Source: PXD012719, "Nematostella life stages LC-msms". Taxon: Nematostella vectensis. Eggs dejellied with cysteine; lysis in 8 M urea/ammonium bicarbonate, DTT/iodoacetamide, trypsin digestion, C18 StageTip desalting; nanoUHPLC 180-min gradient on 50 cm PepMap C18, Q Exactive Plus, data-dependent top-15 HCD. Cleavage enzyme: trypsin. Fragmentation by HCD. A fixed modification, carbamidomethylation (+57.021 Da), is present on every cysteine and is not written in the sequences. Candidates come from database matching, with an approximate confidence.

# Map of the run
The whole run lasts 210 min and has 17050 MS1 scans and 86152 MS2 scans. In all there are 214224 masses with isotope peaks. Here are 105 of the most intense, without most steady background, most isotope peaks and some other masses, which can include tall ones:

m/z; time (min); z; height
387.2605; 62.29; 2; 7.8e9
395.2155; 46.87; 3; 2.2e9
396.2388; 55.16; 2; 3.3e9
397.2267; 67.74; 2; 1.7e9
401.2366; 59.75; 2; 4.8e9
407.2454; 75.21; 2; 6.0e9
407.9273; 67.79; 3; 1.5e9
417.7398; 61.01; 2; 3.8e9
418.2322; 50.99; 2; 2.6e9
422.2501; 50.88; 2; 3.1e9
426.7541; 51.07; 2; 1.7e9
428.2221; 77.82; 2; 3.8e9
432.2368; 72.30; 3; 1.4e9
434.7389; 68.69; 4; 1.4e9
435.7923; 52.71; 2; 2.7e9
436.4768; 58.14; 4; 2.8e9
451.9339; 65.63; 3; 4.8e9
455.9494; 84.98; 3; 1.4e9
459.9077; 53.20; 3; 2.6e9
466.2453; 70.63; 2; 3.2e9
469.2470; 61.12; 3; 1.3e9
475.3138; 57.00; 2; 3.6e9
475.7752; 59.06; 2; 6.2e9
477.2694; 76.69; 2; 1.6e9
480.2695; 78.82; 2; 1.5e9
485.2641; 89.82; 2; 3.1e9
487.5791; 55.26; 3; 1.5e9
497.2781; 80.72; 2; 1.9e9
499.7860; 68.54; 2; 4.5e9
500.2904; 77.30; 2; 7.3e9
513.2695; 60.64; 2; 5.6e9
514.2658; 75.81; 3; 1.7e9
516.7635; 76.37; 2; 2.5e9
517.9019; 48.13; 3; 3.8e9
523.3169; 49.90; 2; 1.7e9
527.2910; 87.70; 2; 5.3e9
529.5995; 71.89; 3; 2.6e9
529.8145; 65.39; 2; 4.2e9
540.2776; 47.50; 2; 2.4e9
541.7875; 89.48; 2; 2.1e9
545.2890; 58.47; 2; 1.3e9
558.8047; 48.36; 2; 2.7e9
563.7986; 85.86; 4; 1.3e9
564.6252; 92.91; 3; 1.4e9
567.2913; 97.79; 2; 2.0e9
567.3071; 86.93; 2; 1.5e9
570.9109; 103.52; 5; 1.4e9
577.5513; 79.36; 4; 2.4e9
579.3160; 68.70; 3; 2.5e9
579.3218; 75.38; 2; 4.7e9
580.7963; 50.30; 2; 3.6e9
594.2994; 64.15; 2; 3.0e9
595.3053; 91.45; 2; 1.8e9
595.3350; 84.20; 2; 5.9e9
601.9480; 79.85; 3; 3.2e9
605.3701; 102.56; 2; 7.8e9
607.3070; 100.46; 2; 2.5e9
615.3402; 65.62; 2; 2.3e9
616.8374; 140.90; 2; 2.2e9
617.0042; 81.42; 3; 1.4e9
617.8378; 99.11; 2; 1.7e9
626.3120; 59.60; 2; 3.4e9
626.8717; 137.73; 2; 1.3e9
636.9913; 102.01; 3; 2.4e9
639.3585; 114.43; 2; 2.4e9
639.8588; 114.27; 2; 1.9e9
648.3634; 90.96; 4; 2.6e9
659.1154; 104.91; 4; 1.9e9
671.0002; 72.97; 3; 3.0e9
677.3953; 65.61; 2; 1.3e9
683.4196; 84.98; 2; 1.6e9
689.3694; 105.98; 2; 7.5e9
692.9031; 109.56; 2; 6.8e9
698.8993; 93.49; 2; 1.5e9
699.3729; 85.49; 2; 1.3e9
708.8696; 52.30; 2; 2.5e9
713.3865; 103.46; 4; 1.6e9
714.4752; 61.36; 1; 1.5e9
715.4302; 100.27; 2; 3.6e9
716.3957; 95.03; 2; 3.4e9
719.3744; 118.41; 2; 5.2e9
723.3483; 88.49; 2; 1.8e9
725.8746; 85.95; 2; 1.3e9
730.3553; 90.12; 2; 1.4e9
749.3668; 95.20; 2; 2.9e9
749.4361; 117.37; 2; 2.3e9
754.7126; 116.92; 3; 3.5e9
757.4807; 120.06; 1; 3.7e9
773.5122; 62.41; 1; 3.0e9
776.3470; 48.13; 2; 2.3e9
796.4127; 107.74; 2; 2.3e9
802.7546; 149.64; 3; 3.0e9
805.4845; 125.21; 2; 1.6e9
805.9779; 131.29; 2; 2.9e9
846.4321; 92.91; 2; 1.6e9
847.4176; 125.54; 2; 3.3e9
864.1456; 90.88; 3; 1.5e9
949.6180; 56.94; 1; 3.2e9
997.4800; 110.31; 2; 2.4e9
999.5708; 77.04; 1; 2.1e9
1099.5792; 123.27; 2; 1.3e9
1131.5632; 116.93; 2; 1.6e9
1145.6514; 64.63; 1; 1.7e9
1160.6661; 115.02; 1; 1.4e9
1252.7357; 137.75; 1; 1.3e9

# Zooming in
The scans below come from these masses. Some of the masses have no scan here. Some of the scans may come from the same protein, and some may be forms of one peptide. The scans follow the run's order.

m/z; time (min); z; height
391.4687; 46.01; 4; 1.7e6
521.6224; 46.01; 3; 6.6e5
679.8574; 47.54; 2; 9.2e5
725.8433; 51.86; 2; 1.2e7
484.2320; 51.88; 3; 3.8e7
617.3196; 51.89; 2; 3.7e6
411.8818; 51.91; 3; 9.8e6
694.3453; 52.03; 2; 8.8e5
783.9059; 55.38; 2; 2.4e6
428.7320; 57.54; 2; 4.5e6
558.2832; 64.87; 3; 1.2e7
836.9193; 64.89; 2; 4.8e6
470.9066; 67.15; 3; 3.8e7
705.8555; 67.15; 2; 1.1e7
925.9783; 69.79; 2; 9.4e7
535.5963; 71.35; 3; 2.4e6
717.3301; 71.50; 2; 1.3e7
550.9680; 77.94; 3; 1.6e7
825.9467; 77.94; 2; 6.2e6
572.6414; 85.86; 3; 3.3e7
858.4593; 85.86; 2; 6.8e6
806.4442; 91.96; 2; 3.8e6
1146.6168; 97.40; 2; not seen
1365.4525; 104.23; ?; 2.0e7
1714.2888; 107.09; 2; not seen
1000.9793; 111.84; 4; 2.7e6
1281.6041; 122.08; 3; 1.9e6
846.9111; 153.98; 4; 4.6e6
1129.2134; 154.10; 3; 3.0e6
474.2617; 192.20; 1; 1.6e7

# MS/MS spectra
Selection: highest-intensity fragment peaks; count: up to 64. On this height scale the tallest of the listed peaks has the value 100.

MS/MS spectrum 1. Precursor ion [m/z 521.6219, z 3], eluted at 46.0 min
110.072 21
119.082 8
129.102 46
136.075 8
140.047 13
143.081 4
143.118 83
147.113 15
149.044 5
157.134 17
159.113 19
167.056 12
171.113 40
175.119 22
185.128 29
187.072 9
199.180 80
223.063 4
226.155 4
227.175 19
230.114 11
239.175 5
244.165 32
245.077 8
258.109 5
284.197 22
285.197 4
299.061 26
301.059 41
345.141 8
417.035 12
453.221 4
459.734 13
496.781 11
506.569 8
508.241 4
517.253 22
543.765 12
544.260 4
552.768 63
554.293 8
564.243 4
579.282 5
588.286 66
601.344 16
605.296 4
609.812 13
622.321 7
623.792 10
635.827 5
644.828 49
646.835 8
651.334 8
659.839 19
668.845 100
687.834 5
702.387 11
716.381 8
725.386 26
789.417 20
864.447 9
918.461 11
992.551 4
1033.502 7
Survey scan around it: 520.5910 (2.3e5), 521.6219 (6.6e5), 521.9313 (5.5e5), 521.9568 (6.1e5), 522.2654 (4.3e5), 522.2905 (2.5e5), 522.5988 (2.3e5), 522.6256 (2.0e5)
Candidate peptides:
  LITQDKNKYNTPK 0.99
Peak assignments:
129.102  y(1)-H2O
136.075  immonium Y
147.113  y(1)
199.180  a(2)
226.155  y(2)-H2O
227.175  b(2)
244.165  y(2)
345.141  internal TQD
496.781  y(8)^2
554.293  y(9)^2
605.296  y(5)-NH3
609.812  y(10)-NH3^2
622.321  y(5)
659.839  y(11)-H2O^2
668.845  y(11)^2
716.381  y(12)-H2O^2
725.386  y(12)^2
992.551  y(8)

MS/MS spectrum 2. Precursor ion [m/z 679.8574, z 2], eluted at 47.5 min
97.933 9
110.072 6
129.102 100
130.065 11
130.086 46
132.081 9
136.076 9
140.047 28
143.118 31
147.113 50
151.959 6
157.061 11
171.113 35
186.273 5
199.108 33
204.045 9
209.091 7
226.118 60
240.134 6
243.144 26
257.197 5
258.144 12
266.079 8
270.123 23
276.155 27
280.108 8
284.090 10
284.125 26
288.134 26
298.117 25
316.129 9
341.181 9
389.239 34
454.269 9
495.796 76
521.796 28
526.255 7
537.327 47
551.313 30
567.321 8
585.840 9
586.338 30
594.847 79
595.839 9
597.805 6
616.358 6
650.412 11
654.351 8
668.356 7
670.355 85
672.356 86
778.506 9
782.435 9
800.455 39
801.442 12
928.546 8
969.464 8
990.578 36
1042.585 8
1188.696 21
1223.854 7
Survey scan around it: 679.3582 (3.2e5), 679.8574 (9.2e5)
Candidate peptides:
  EWNKKPADLEK selected as M+1 0.99
Peak assignments:
129.102  y(1)-H2O
130.086  y(1)-NH3
147.113  y(1)
258.144  y(2)-H2O
276.155  y(2)
284.125  internal PAD
288.134  a(2)
298.117  b(2)-H2O
316.129  b(2)
389.239  y(3)
521.796  y(9)^2
654.351  y(6)-H2O
668.356  b(5)-H2O
670.355  parent-H2O^2
672.356  y(6)
782.435  y(7)-H2O
800.455  y(7)
928.546  y(8)
1042.585  y(9)

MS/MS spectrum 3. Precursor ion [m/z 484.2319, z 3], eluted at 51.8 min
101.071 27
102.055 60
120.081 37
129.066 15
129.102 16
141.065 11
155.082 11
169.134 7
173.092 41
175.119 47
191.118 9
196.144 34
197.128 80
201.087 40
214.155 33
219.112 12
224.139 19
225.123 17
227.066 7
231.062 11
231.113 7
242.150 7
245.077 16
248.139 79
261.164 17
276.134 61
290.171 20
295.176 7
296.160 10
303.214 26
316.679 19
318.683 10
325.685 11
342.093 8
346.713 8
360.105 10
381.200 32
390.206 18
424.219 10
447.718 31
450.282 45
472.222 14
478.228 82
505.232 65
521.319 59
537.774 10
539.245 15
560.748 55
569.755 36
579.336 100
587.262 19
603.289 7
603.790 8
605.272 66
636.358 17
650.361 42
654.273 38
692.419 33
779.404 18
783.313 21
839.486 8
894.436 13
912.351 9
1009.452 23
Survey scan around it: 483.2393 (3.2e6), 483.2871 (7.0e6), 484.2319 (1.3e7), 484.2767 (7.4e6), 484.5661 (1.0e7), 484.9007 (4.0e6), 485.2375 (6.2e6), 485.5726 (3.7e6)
Candidate peptides:
  QLAEDDEEAFKR 0.99
Peak assignments:
101.071  a(1)
102.055  immonium E
120.081  immonium F
173.092  internal AE-CO
175.119  y(1)
191.118  internal AF-CO
201.087  internal AE
214.155  a(2)
219.112  internal AF
224.139  b(2)-H2O
225.123  b(2)-NH3
227.066  internal ED-H2O
231.062  internal DD
242.150  b(2)
245.077  internal ED
261.164  y(4)^2
295.176  b(3)-H2O
296.160  b(3)-NH3
303.214  y(2)
316.679  y(5)-H2O^2
325.685  y(5)^2
342.093  internal EDD-H2O
360.105  internal EDD
381.200  y(6)-H2O^2
390.206  y(6)^2
424.219  b(4)-H2O
447.718  y(7)^2
450.282  y(3)
478.228  parent-H2O^3
505.232  y(8)^2
521.319  y(4)
539.245  b(5)-H2O
560.748  y(9)-H2O^2
569.755  y(9)^2
605.272  y(10)^2
650.361  y(5)
654.273  b(6)-H2O
779.404  y(6)
783.313  b(7)-H2O
894.436  y(7)
912.351  b(8)-H2O
1009.452  y(8)

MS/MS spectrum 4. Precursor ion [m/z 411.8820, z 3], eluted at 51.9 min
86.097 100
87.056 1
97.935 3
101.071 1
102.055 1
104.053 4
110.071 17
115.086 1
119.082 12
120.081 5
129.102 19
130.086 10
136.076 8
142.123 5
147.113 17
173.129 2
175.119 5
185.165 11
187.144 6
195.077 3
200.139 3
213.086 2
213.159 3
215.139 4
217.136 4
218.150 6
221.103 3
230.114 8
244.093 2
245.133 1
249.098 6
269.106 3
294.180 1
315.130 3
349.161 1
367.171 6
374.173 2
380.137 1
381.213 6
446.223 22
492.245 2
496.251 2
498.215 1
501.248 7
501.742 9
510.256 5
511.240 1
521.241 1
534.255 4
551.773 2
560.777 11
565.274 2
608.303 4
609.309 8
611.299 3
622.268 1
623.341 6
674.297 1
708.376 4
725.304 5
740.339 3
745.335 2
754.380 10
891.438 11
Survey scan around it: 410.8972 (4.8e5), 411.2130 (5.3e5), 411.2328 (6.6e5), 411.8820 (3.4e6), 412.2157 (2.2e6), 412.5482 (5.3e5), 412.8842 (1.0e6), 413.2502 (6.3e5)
Candidate peptides:
  ITQHMLEYAK 0.99
Peak assignments:
86.097  immonium L/I
101.071  immonium Q
102.055  immonium E
104.053  immonium M
110.071  immonium H
129.102  y(1)-H2O
130.086  y(1)-NH3
136.076  immonium Y
147.113  y(1)
187.144  a(2)
200.139  y(2)-H2O
215.139  b(2)
217.136  internal ML-CO
218.150  y(2)
230.114  internal TQ
245.133  internal ML
269.106  internal HM
349.161  internal TQH-H2O
367.171  internal TQH
374.173  internal MLE
381.213  y(3)
446.223  y(7)^2
492.245  y(4)-H2O
498.215  internal TQHM
501.248  y(8)-H2O^2
501.742  y(8)-NH3^2
510.256  y(4)
551.773  y(9)-H2O^2
560.777  y(9)^2
611.299  b(5)
623.341  y(5)
754.380  y(6)
891.438  y(7)

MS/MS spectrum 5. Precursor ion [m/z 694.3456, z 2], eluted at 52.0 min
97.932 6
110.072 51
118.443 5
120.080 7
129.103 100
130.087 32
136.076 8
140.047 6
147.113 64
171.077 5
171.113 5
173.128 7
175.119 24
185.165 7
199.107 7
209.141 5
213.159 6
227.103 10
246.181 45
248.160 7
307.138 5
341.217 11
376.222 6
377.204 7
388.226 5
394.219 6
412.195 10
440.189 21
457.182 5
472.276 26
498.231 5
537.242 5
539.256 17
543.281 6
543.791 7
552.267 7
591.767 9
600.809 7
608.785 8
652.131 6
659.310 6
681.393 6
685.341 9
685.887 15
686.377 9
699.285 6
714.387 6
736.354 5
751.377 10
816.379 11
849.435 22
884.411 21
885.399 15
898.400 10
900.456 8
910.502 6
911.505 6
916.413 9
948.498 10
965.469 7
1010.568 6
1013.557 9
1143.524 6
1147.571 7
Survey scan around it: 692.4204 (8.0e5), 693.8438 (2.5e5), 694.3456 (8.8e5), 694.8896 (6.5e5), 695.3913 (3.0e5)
Candidate peptides:
  STNHVEFTPEVK 0.99
Peak assignments:
110.072  immonium H
120.080  immonium F
129.103  y(1)-H2O
130.087  y(1)-NH3
147.113  y(1)
171.077  b(2)-H2O
171.113  internal TP-CO
199.107  internal TP
227.103  internal PE
246.181  y(2)
412.195  a(4)
440.189  b(4)
472.276  y(4)
498.231  b(9)-H2O^2
539.256  b(5)
543.281  y(9)^2
685.341  parent-H2O^2
849.435  y(7)
898.400  b(8)-H2O
916.413  b(8)
948.498  y(8)

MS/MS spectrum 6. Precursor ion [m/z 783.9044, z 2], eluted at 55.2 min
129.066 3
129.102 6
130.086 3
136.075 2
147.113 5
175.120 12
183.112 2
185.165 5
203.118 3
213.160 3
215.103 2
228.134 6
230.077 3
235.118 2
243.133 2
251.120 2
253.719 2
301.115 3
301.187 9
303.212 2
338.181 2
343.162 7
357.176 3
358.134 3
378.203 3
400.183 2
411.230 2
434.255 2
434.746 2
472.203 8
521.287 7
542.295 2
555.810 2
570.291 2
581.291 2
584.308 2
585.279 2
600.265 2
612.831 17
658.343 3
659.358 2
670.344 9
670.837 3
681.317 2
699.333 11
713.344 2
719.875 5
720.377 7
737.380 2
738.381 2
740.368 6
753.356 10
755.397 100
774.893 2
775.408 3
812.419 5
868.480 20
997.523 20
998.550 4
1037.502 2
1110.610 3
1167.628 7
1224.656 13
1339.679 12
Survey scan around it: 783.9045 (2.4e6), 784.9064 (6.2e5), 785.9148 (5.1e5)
Candidate peptides:
  GAVDGGLEIPHSMKR 0.99
Peak assignments:
129.066  b(2)
175.120  y(1)
215.103  internal VD
228.134  b(3)
230.077  internal DGG
235.118  internal PH
243.133  internal LE
303.212  y(2)
343.162  b(4)
357.176  internal GGLE
400.183  b(5)
434.255  y(3)
434.746  y(7)^2
521.287  y(4)
542.295  a(7)
555.810  y(9)^2
570.291  b(7)
581.291  internal PHSMK
612.831  y(11)^2
658.343  y(5)
670.344  y(12)^2
681.317  b(8)-H2O
699.333  b(8)
719.875  y(13)^2
720.377  y(13)^2 M+1
737.380  y(6)-H2O
738.381  y(6)-NH3
755.397  y(6)
774.893  parent-H2O^2
812.419  b(9)
868.480  y(7)
997.523  y(8)
1110.610  y(9)
1167.628  y(10)
1224.656  y(11)
1339.679  y(12)

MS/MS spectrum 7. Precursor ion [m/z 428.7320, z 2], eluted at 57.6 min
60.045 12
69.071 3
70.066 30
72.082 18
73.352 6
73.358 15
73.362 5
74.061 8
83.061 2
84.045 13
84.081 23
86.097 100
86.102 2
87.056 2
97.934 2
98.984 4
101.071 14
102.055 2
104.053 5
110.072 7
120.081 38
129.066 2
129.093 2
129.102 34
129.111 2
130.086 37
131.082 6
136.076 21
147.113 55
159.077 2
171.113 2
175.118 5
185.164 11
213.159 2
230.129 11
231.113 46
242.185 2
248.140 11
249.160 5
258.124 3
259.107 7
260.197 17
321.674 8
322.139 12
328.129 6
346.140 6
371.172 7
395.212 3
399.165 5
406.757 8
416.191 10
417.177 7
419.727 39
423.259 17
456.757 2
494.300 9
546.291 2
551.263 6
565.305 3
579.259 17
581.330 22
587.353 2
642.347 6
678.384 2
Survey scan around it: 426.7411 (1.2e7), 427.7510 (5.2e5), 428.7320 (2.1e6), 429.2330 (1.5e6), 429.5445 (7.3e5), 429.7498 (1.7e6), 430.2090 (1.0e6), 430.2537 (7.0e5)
Candidate peptides:
  QFSAYIK 0.98
Peak assignments:
60.045  immonium S
84.045  immonium Q-NH3
84.081  immonium K-NH3
86.097  immonium L/I
101.071  a(1)
120.081  immonium F
129.102  y(1)-H2O
130.086  y(1)-NH3
131.082  internal SA-CO
136.076  immonium Y
147.113  y(1)
159.077  internal SA
242.185  y(2)-H2O
248.140  a(2)
258.124  b(2)-H2O
259.107  b(2)-NH3
260.197  y(2)
322.139  internal SAY
346.140  b(3)-NH3
416.191  b(4)-H2O
417.177  b(4)-NH3
419.727  parent-H2O^2
423.259  y(3)
494.300  y(4)
579.259  b(5)-H2O
581.330  y(5)

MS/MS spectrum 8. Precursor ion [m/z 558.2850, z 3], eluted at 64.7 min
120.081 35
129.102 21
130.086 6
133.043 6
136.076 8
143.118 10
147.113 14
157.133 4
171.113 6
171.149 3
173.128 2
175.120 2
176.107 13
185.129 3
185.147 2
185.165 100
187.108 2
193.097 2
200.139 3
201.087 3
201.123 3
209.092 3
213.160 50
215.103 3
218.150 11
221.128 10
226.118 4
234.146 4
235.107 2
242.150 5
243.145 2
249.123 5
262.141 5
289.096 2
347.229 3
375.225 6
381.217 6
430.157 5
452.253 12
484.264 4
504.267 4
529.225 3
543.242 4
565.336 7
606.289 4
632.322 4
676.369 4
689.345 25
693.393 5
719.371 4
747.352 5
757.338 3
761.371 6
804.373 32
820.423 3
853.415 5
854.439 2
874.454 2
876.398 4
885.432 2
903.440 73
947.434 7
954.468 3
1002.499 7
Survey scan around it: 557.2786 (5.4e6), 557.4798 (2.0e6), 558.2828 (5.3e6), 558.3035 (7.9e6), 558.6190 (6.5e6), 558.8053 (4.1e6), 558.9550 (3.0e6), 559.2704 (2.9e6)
Candidate peptides:
  FTNKDITCQIAYAK 0.99
Peak assignments:
120.081  immonium F
129.102  y(1)-H2O
130.086  y(1)-NH3
133.043  immonium C(cam)
136.076  immonium Y
147.113  y(1)
200.139  y(2)-H2O
201.123  y(2)-NH3
218.150  y(2)
221.128  a(2)
249.123  b(2)
381.217  y(3)
452.253  y(4)
565.336  y(5)
606.289  b(5)
676.369  y(6)-NH3
693.393  y(6)
719.371  b(6)
820.423  b(7)
853.415  y(7)
954.468  y(8)

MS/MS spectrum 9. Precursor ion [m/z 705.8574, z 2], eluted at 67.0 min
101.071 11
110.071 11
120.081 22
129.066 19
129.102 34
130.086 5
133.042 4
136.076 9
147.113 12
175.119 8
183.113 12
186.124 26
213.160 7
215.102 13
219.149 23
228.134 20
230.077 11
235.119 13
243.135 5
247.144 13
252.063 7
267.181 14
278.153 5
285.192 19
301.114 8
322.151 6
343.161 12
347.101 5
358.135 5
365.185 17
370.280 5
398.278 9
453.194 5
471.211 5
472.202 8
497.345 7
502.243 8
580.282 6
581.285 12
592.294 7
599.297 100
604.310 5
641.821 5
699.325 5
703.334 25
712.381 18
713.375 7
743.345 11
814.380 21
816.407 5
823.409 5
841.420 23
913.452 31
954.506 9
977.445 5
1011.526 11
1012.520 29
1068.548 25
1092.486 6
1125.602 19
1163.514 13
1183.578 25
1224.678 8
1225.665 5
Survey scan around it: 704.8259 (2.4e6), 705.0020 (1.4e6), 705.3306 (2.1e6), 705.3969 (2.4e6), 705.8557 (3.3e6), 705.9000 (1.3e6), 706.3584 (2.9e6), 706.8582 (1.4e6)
Against scan 6, this peptide measures about 156.09 Da lighter. Shared peaks include that scan's b(2), b(3), b(4) and b(8). Moved by the same mass: scan 6's y(2) to 147.113 (y(1) here), y(3) to 278.153 (y(2) here), y(4) to 365.185 (y(3) here), y(5) to 502.243 (y(4) here), y(6) to 599.297 (y(5) here).
Candidate peptides:
  GAVDGGLEIPHSMK 0.99
Peak assignments:
101.071  a(2)
110.071  immonium H
129.066  b(2)
129.102  y(1)-H2O
130.086  y(1)-NH3
147.113  y(1)
215.102  internal VD
228.134  b(3)
230.077  internal DGG
235.119  internal PH
243.135  internal LE
278.153  y(2)
322.151  internal PHS
343.161  b(4)
365.185  y(3)
453.194  internal PHSM
502.243  y(4)
581.285  y(5)-H2O
592.294  y(11)^2
599.297  y(5)
641.821  y(12)^2
699.325  b(8)
712.381  y(6)
823.409  y(7)-H2O
841.420  y(7)
954.506  y(8)
1011.526  y(9)
1068.548  y(10)
1183.578  y(11)
Probable co-eluting peptide: GKVIVVAYANYGR [z=2] - y(1) 175.119, b(2) 186.124, b(3) 285.192, b(4) 398.278, b(5) 497.345, y(5) 580.282, y(6) 743.345, y(7) 814.380, y(8) 913.452, y(9) 1012.520, y(10) 1125.602, y(11) 1224.678

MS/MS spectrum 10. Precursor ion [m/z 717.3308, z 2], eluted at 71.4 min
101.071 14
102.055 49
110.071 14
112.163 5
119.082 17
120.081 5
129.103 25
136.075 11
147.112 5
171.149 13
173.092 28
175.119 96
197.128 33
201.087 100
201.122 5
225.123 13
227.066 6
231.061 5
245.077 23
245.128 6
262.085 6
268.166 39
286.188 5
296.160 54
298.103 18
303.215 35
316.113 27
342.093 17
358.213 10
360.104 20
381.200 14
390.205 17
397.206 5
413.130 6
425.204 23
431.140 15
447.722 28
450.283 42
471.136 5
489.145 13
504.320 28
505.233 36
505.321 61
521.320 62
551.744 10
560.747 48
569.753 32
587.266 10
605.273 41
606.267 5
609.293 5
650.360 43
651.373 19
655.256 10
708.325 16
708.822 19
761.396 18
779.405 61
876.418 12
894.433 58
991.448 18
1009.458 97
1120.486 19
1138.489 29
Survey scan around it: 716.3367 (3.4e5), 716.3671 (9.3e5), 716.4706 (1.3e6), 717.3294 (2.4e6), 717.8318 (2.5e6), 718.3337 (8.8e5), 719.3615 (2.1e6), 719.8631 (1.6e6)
Relative to scan 3, the neutral mass is about 17.03 Da lighter. Recurring here: scan 3's y(6), y(6)^2, y(7), y(7)^2, y(8), y(8)^2, y(9)^2 and y(10)^2. Shifted by that mass: that scan's b(2) to 225.123.
Candidate peptides:
  [Gln->pyro-Glu]-QLAEDDEEAFKR 0.99
Peak assignments:
101.071  immonium Q
102.055  immonium E
120.081  immonium F
173.092  internal AE-CO
175.119  y(1)
197.128  a(2)
201.087  internal AE
225.123  b(2)
227.066  internal ED-H2O
231.061  internal DD
245.077  internal ED
268.166  a(3)
286.188  y(2)-NH3
296.160  b(3)
298.103  internal AED-H2O
303.215  y(2)
316.113  internal AED
342.093  internal EDD-H2O
360.104  internal EDD
381.200  y(6)-H2O^2
390.205  y(6)^2
397.206  a(4)
425.204  b(4)
431.140  internal AEDD
447.722  y(7)^2
450.283  y(3)
489.145  internal EDDE
505.233  y(8)^2
521.320  y(4)
560.747  y(9)-H2O^2
569.753  y(9)^2
605.273  y(10)^2
650.360  y(5)
655.256  b(6)
708.325  parent-H2O^2
708.822  parent-NH3^2
761.396  y(6)-H2O
779.405  y(6)
876.418  y(7)-H2O
894.433  y(7)
991.448  y(8)-H2O
1009.458  y(8)
1120.486  y(9)-H2O

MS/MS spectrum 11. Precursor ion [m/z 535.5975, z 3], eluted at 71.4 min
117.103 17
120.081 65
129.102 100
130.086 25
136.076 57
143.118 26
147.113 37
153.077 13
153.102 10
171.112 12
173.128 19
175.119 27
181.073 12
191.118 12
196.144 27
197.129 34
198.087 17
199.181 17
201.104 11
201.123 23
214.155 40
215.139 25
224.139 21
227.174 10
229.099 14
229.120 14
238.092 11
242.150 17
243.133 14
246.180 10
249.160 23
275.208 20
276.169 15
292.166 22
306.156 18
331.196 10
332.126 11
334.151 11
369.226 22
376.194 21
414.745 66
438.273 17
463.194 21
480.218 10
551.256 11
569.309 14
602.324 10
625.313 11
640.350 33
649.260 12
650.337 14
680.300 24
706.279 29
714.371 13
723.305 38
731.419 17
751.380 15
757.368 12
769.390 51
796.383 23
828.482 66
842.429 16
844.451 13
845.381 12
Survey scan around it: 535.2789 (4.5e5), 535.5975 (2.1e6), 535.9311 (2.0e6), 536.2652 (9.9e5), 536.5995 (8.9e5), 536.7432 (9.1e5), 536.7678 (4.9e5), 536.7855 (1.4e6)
Candidate peptides:
  [Carbamyl]-HGIEADGIEAMYKK 0.90
Peak assignments:
129.102  y(1)-H2O
130.086  y(1)-NH3
136.076  immonium Y
147.113  y(1)
153.077  a(1)
181.073  b(1)
238.092  b(2)
275.208  y(2)
332.126  internal EAM
376.194  y(6)-H2O^2
438.273  y(3)
480.218  b(4)
551.256  b(5)
569.309  y(4)
640.350  y(5)
723.305  b(7)
751.380  y(6)-H2O
769.390  y(6)

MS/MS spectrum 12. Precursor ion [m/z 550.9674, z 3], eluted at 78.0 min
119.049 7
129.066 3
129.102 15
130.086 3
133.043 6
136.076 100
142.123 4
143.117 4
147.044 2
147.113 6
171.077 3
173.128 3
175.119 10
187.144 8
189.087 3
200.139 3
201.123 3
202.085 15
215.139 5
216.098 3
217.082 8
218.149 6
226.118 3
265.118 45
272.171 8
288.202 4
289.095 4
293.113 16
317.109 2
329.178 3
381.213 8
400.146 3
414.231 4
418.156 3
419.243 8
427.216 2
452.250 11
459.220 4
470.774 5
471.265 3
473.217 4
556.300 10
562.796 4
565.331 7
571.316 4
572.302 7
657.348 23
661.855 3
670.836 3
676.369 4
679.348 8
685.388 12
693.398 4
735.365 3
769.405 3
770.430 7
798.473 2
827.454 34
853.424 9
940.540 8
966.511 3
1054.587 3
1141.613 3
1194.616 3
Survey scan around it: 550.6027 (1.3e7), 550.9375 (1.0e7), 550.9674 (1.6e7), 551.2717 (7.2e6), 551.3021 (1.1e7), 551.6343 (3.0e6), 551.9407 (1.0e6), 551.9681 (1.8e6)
Candidate peptides:
  ITNKDIICQIAYAK 0.99
Peak assignments:
129.102  y(1)-H2O
130.086  y(1)-NH3
133.043  immonium C(cam)
136.076  immonium Y
147.113  y(1)
187.144  a(2)
200.139  y(2)-H2O
201.123  y(2)-NH3
215.139  b(2)
216.098  internal TN
218.149  y(2)
289.095  internal CQ
329.178  b(3)
381.213  y(3)
427.216  y(7)^2
452.250  y(4)
459.220  internal TNKD
473.217  internal CQIA
565.331  y(5)
572.302  b(5)
661.855  y(11)^2
676.369  y(6)-NH3
685.388  b(6)
693.398  y(6)
769.405  y(13)^2
798.473  b(7)
853.424  y(7)
966.511  y(8)
1194.616  y(10)

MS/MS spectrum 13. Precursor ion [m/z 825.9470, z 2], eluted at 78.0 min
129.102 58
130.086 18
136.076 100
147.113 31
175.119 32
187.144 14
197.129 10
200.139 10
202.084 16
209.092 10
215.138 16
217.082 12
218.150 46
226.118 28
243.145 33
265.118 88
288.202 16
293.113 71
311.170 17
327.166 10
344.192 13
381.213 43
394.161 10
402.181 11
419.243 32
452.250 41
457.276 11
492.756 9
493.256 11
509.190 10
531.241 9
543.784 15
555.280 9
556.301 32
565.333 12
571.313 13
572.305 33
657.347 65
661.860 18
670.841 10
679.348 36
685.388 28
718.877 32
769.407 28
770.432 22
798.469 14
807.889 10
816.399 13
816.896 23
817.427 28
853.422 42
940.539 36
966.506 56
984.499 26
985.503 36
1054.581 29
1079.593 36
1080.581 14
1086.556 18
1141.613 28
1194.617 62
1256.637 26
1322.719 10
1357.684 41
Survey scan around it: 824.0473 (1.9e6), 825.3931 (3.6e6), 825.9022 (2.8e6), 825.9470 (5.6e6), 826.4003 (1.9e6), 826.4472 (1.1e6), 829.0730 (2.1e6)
The same neutral mass as scan 12, at another charge and at about the same time. The peaks in common include scan 12's y(3), y(4), y(5), y(7), y(8), y(10), y(11)^2 and y(13)^2.
Candidate peptides:
  ITNKDIICQIAYAK 0.99
Peak assignments:
129.102  y(1)-H2O
130.086  y(1)-NH3
136.076  immonium Y
147.113  y(1)
187.144  a(2)
197.129  b(2)-H2O
200.139  y(2)-H2O
215.138  b(2)
218.150  y(2)
243.145  internal NK
311.170  b(3)-H2O
344.192  internal TNK
381.213  y(3)
402.181  internal ICQ
452.250  y(4)
457.276  b(4)
543.784  b(9)^2
555.280  b(5)-NH3
565.333  y(5)
572.305  b(5)
661.860  y(11)^2
685.388  b(6)
718.877  y(12)^2
769.407  y(13)^2
798.469  b(7)
817.427  parent-NH3^2
853.422  y(7)
966.506  y(8)
1079.593  y(9)
1086.556  b(9)
1194.617  y(10)
1322.719  y(11)
Probable co-eluting peptide: YETDSNLGITHMLR [z=2] - y(1) 175.119, y(2) 288.202, b(2) 293.113, b(3) 394.161, y(3) 419.243, b(4) 509.190, y(4) 556.301, y(5) 657.347, y(6) 770.432, y(8) 940.539, y(9) 1054.581, y(10) 1141.613, y(11) 1256.637, y(12) 1357.684

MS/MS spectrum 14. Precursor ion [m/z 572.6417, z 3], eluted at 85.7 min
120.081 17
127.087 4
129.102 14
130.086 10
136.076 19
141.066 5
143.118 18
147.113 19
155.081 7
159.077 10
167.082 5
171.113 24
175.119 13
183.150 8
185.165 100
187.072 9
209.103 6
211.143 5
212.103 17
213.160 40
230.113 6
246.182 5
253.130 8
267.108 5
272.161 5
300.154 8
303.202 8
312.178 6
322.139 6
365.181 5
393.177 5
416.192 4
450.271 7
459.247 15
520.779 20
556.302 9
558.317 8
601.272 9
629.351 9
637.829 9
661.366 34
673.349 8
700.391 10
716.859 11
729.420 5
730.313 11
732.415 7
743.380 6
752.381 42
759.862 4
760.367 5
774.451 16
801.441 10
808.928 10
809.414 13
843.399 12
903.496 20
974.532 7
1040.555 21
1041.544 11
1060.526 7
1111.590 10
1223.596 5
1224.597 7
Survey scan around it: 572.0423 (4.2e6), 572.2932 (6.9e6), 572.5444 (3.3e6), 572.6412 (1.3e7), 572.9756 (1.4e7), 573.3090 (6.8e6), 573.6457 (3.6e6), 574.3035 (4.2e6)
Candidate peptides:
  VLASAYAHELPNFGVK 0.99
Peak assignments:
120.081  immonium F
129.102  y(1)-H2O
130.086  y(1)-NH3
136.076  immonium Y
141.066  internal AS-H2O
147.113  y(1)
159.077  internal AS
183.150  internal LP-CO
185.165  a(2)
209.103  internal AH
211.143  internal LP
212.103  internal PN
213.160  b(2)
230.113  internal ASA
246.182  y(2)
267.108  internal HE
272.161  internal LAS
303.202  y(3)
322.139  internal SAY
393.177  internal ASAY
416.192  internal PNFG
450.271  y(4)
520.779  y(9)^2
556.302  y(10)^2
637.829  y(11)^2
661.366  y(6)
673.349  y(12)^2
716.859  y(13)^2
743.380  y(14)-H2O^2
752.381  y(14)^2
774.451  y(7)
808.928  y(15)^2
903.496  y(8)
1040.555  y(9)
1111.590  y(10)

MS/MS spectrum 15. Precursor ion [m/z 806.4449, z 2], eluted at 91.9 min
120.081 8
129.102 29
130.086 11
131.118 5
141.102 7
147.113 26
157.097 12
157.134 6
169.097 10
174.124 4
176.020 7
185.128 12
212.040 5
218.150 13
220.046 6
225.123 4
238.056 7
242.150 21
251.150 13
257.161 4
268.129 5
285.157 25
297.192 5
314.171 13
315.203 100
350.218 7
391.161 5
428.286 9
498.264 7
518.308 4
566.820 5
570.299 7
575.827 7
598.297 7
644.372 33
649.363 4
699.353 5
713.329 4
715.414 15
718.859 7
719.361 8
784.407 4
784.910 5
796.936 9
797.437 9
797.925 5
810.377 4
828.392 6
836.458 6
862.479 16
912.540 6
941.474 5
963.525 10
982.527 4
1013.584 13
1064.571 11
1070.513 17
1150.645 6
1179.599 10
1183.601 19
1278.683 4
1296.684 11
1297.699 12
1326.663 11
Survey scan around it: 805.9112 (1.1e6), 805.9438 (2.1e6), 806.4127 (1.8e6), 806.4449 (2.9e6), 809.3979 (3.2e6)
Candidate peptides:
  LAEFHTELELLPAK selected as M+1 0.99
Peak assignments:
120.081  immonium F
129.102  y(1)-H2O
130.086  y(1)-NH3
141.102  internal PA-CO
147.113  y(1)
157.134  a(2)
169.097  internal PA
185.128  b(2)
218.150  y(2)
297.192  y(3)-H2O
314.171  b(3)
315.203  y(3)
428.286  y(4)
566.820  y(10)-H2O^2
570.299  a(5)
575.827  y(10)^2
598.297  b(5)
649.363  y(11)^2
796.936  parent-H2O^2
797.437  parent-NH3^2
810.377  b(7)-H2O
828.392  b(7)
912.540  y(8)
941.474  b(8)
1013.584  y(9)
1070.513  b(9)
1150.645  y(10)
1183.601  b(10)
1278.683  b(11)-H2O
1296.684  b(11)

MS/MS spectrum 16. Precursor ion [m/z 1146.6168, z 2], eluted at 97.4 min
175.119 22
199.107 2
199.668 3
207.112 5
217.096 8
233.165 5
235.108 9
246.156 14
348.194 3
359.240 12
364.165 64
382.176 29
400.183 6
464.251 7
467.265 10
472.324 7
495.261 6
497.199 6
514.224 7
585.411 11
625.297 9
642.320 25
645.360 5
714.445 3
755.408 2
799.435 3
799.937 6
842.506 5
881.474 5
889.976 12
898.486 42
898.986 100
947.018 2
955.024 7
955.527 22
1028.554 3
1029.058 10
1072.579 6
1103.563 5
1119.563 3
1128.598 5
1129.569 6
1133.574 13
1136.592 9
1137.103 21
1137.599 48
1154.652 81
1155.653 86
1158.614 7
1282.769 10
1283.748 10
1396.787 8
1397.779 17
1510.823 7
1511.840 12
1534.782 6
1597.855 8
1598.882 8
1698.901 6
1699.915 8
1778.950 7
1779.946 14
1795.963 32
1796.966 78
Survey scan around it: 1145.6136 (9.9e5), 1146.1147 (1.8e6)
Candidate peptides:
  FSFLPTSNNKPSQQELLLAR selected as M+2 0.99
Peak assignments:
175.119  y(1)
199.107  internal PT
207.112  a(2)
217.096  b(2)-H2O
235.108  b(2)
246.156  y(2)
348.194  internal SFL
359.240  y(3)
364.165  b(3)-H2O
382.176  b(3)
400.183  internal PTSN
467.265  a(4)
472.324  y(4)
495.261  b(4)
514.224  internal PTSNN
585.411  y(5)
642.320  internal PTSNNK
714.445  y(6)
799.435  y(14)^2
799.937  y(14)^2 M+1
842.506  y(7)
889.976  y(16)-NH3^2
898.486  y(16)^2
898.986  y(16)^2 M+1
955.024  y(17)^2
955.527  y(17)^2 M+1
1028.554  y(18)^2
1029.058  y(18)^2 M+1
1119.563  b(10)-NH3
1137.103  parent-NH3^2
1137.599  parent-NH3^2 M+1
1154.652  y(10)
1155.653  y(10) M+1
1396.787  y(12)
1397.779  y(12) M+1
1510.823  y(13)
1597.855  y(14)
1698.901  y(15)
1699.915  y(15) M+1
1778.950  y(16)-NH3
1779.946  y(16)-NH3 M+1
1795.963  y(16)
1796.966  y(16) M+1

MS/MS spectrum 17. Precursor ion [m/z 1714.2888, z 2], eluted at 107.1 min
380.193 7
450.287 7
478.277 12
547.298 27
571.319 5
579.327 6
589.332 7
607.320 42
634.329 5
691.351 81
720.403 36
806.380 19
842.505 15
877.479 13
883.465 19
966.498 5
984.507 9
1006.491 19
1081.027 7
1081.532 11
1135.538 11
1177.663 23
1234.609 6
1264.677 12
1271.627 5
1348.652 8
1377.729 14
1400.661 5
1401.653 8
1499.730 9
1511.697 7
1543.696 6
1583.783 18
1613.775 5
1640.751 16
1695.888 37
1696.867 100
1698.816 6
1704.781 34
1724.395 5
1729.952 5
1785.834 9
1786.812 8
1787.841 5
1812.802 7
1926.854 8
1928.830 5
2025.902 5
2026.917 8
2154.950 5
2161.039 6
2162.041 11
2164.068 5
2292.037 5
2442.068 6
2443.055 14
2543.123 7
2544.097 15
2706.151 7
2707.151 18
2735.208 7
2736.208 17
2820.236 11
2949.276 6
Candidate peptides:
  LNLHEIYTGTEEVN[Deamidated]GDEYNVESIDGSPGAFR selected as M+1 0.90
Peak assignments:
380.193  internal LHE
478.277  b(4)
547.298  y(5)
579.327  a(5)
607.320  b(5)
634.329  y(6)
691.351  y(7)
720.403  b(6)
806.380  y(8)
883.465  b(7)
966.498  b(8)-H2O
984.507  b(8)
1006.491  y(10)
1135.538  y(11)
1234.609  y(12)
1271.627  b(11)
1348.652  y(13)
1400.661  b(12)
1401.653  b(12) M+1
1499.730  b(13)
1511.697  y(14)
1543.696  y(28)^2
1640.751  y(15)
1704.781  parent-H2O^2
1786.812  b(16)
1812.802  y(17)
2026.917  y(19)
2292.037  b(20)
2443.055  y(23)
2544.097  y(24)
2707.151  y(25)
2736.208  b(24)
2820.236  y(26)
2949.276  y(27)

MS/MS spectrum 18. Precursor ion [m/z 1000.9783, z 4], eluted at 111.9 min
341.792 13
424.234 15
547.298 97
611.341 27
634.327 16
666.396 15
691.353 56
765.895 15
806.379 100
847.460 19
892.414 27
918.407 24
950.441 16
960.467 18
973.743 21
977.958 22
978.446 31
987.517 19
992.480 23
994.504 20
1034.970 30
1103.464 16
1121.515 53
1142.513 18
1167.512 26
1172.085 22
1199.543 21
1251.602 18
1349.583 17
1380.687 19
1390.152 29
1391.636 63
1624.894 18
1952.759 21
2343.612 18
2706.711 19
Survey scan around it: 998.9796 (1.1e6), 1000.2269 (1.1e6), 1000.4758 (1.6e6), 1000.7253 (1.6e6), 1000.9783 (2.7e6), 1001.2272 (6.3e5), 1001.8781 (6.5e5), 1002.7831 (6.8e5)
Candidate peptides:
  RLLTMLNLHEIYTGTDDVN[Deamidated]GDEYNVESVDGSPGAFR selected as M+2 0.75
  RLLTMLNLHEIYTGTDDVNGDEYNVESVDGSPGAFR selected as M+3 0.10
  none of these 0.15
A deamidated peptide is hard to tell from a heavier isotope of the unmodified one.
Peak assignments, taking the likeliest candidate:
547.298  y(5)
611.341  b(10)^2
634.327  y(6)
691.353  y(7)
806.379  y(8)
992.480  y(10)
1121.515  y(11)
1251.602  b(22)^2
1390.152  b(24)^2

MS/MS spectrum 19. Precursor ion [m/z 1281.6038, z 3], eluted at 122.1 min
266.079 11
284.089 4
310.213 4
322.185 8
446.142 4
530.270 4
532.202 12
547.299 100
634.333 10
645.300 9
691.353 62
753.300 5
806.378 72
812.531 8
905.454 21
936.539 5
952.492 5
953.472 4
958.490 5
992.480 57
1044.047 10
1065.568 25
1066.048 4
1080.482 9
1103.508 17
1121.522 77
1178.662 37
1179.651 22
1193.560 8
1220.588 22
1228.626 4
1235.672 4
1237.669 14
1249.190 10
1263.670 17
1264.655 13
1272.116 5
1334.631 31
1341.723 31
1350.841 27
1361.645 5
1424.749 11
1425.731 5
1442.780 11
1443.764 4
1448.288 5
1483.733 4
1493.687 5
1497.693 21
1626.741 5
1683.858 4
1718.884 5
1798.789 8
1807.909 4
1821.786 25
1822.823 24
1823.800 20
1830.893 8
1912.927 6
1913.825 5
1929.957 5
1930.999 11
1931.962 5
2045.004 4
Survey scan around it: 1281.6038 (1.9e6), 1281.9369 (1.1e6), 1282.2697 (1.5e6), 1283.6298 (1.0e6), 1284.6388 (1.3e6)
Candidate peptides:
  LLTMLNLHEIYTGTDDVN[Deamidated]GDEYNVESVDGSPGAFR 0.65
  LLTMLNLHEIYTGTDDVNGDEYNVESVDGSPGAFR selected as M+1 0.25
A deamidated peptide is hard to tell from a heavier isotope of the unmodified one.
Peak assignments, taking the likeliest candidate:
310.213  b(3)-H2O
322.185  y(2)
530.270  y(5)-NH3
547.299  y(5)
634.333  y(6)
691.353  y(7)
806.378  y(8)
905.454  y(9)
936.539  b(8)
992.480  y(10)
1065.568  b(9)
1103.508  y(11)-H2O
1121.522  y(11)
1178.662  b(10)
1220.588  y(12)
1334.631  y(13)
1341.723  b(11)
1361.645  b(24)^2
1424.749  b(12)-H2O
1425.731  b(12)-NH3
1442.780  b(12)
1497.693  y(14)
1626.741  y(15)
1798.789  y(17)
1830.893  b(16)
1912.927  b(17)-NH3
1913.825  y(18)
1929.957  b(17)
2045.004  b(18)

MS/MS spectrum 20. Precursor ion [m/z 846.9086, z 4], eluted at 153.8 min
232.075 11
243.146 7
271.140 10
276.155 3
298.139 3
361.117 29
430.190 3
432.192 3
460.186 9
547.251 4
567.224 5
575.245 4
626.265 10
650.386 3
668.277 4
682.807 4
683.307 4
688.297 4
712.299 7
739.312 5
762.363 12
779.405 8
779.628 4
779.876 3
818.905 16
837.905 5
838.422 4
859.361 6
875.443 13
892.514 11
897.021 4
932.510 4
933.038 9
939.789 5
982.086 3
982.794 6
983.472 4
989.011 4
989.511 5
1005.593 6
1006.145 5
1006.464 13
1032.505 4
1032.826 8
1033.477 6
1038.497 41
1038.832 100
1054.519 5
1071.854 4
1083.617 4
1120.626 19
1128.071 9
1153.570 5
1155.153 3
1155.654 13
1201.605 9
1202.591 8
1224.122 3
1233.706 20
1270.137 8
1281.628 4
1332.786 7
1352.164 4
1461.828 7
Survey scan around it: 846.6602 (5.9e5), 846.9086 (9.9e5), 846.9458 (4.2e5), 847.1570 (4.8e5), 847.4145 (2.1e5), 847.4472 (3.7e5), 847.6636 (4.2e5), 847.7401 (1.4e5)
Candidate peptides:
  GNVPAEN[Deamidated]YHFFMNILLGTLRDEIATCMEK 0.70
  GNVPAENYHFFMNILLGTLRDEIATCMEK selected as M+1 0.20
A deamidated peptide is hard to tell from a heavier isotope of the unmodified one.
Peak assignments, taking the likeliest candidate:
243.146  a(3)
271.140  b(3)
276.155  y(2)
298.139  internal PAE
567.224  y(4)
668.277  y(5)
683.307  b(7)
739.312  y(6)
762.363  y(13)^2
818.905  y(14)^2
875.443  y(15)^2
939.789  y(23)^3
982.794  y(24)^3
989.011  y(17)^2
989.511  y(17)^2 M+1
1006.464  y(25)^3
1038.832  y(26)^3
1054.519  y(18)^2
1071.854  y(27)^3
1128.071  y(19)^2
1201.605  y(20)^2
1202.591  b(21)^2
1270.137  y(21)^2

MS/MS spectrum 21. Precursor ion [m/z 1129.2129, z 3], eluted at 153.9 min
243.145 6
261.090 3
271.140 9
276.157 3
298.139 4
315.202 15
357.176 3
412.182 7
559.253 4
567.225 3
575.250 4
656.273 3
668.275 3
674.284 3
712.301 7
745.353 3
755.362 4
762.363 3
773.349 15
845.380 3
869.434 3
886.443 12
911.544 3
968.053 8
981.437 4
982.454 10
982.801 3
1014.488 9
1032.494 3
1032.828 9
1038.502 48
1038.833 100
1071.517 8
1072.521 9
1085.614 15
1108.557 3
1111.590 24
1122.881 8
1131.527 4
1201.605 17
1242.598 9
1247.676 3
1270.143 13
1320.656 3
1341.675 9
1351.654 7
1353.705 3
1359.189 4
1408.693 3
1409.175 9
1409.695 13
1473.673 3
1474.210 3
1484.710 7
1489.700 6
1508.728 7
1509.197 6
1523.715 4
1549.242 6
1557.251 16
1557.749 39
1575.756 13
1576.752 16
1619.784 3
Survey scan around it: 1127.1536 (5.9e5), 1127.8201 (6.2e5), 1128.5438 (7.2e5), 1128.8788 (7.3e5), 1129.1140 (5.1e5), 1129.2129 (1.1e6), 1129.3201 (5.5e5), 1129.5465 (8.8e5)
Candidate peptides:
  GNVPAENYHFFMNILLGTLRDEIATCMEK selected as M+2 0.90
Peak assignments:
243.145  a(3)
271.140  b(3)
276.157  y(2)
298.139  internal PAE
412.182  internal PAEN
567.225  y(4)
575.250  internal PAENY
668.275  y(5)
712.301  internal PAENYH
762.363  y(13)^2
845.380  b(8)
981.437  y(8)
982.454  b(9)
1038.502  y(26)^3
1038.833  y(26)^3 M+1
1122.881  parent-NH3^3
1201.605  y(20)^2
1270.143  y(21)^2
1351.654  y(22)^2
1408.693  y(23)^2
1508.728  y(25)^2
1523.715  y(13)
1557.251  y(26)^2
1557.749  y(26)^2 M+1
1619.784  y(14)-NH3

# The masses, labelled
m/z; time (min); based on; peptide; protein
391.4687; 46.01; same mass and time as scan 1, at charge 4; LITQDKNKYNTPK; Large ribosomal subunit protein uL18 (A7S1I9)
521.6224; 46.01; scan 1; LITQDKNKYNTPK; Large ribosomal subunit protein uL18 (A7S1I9)
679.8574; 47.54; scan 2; EWNKKPADLEK selected as M+1; 26S proteasome non-ATPase regulatory subunit 8 (A7SIL7)
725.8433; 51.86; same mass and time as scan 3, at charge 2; QLAEDDEEAFKR; Large ribosomal subunit protein uL18 (A7S1I9)
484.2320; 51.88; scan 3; QLAEDDEEAFKR; Large ribosomal subunit protein uL18 (A7S1I9)
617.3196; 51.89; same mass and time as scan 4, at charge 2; ITQHMLEYAK; 26S proteasome non-ATPase regulatory subunit 8 (A7SIL7)
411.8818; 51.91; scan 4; ITQHMLEYAK; 26S proteasome non-ATPase regulatory subunit 8 (A7SIL7)
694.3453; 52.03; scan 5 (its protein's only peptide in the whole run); STNHVEFTPEVK; Tudor domain-containing protein (A7SK17) (rests on one peptide)
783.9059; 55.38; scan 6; GAVDGGLEIPHSMKR; Large ribosomal subunit protein uL18 (A7S1I9)
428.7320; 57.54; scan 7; QFSAYIK; a variant or close relative of Large ribosomal subunit protein uL18 (A7S1I9)
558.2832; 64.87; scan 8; FTNKDITCQIAYAK; Large ribosomal subunit protein uL18 (A7S1I9)
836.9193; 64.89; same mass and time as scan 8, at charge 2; FTNKDITCQIAYAK; Large ribosomal subunit protein uL18 (A7S1I9)
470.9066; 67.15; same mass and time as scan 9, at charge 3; GAVDGGLEIPHSMK; Large ribosomal subunit protein uL18 (A7S1I9)
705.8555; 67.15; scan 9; GAVDGGLEIPHSMK; Large ribosomal subunit protein uL18 (A7S1I9)
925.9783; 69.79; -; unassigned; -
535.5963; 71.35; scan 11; [Carbamyl]-HGIEADGIEAMYKK; Large ribosomal subunit protein uL18 (A7S1I9)
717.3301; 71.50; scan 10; [Gln->pyro-Glu]-QLAEDDEEAFKR; Large ribosomal subunit protein uL18 (A7S1I9)
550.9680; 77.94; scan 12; ITNKDIICQIAYAK; a variant or close relative of Large ribosomal subunit protein uL18 (A7S1I9)
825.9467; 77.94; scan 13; ITNKDIICQIAYAK; a variant or close relative of Large ribosomal subunit protein uL18 (A7S1I9)
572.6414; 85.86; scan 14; VLASAYAHELPNFGVK; a variant or close relative of Large ribosomal subunit protein uL18 (A7S1I9)
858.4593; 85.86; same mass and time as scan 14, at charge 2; VLASAYAHELPNFGVK; a variant or close relative of Large ribosomal subunit protein uL18 (A7S1I9)
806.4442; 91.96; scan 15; LAEFHTELELLPAK selected as M+1; 26S proteasome non-ATPase regulatory subunit 8 (A7SIL7)
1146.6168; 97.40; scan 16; FSFLPTSNNKPSQQELLLAR selected as M+2; 26S proteasome non-ATPase regulatory subunit 8 (A7SIL7)
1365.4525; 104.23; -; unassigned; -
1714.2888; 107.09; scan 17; LNLHEIYTGTEEVN[Deamidated]GDEYNVESIDGSPGAFR selected as M+1; Large ribosomal subunit protein uL18 (A7S1I9)
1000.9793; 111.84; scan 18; RLLTMLNLHEIYTGTDDVN[Deamidated]GDEYNVESVDGSPGAFR selected as M+2 (uncertain); a variant or close relative of Large ribosomal subunit protein uL18 (A7S1I9)
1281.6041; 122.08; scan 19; LLTMLNLHEIYTGTDDVN[Deamidated]GDEYNVESVDGSPGAFR (uncertain); a variant or close relative of Large ribosomal subunit protein uL18 (A7S1I9)
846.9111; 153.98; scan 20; GNVPAEN[Deamidated]YHFFMNILLGTLRDEIATCMEK (uncertain); 26S proteasome non-ATPase regulatory subunit 8 (A7SIL7)
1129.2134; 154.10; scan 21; GNVPAENYHFFMNILLGTLRDEIATCMEK selected as M+2; 26S proteasome non-ATPase regulatory subunit 8 (A7SIL7)
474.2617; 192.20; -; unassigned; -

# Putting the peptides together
- Scans 1, 3, 6, 7, 8, 9, 10, 11, 12, 13, 14, 17, 18 and 19: 12 peptides of Large ribosomal subunit protein uL18 (NEMVEDRAFT_v1g236834, A7S1I9) or of its close relatives.
- Scans 2, 4, 15, 16, 20 and 21: 5 peptides of 26S proteasome non-ATPase regulatory subunit 8 (NEMVEDRAFT_v1g190193, A7SIL7). These scans cover residues 19-29, 44-63, 123-136, 167-195 and 252-261 of its 267 residues.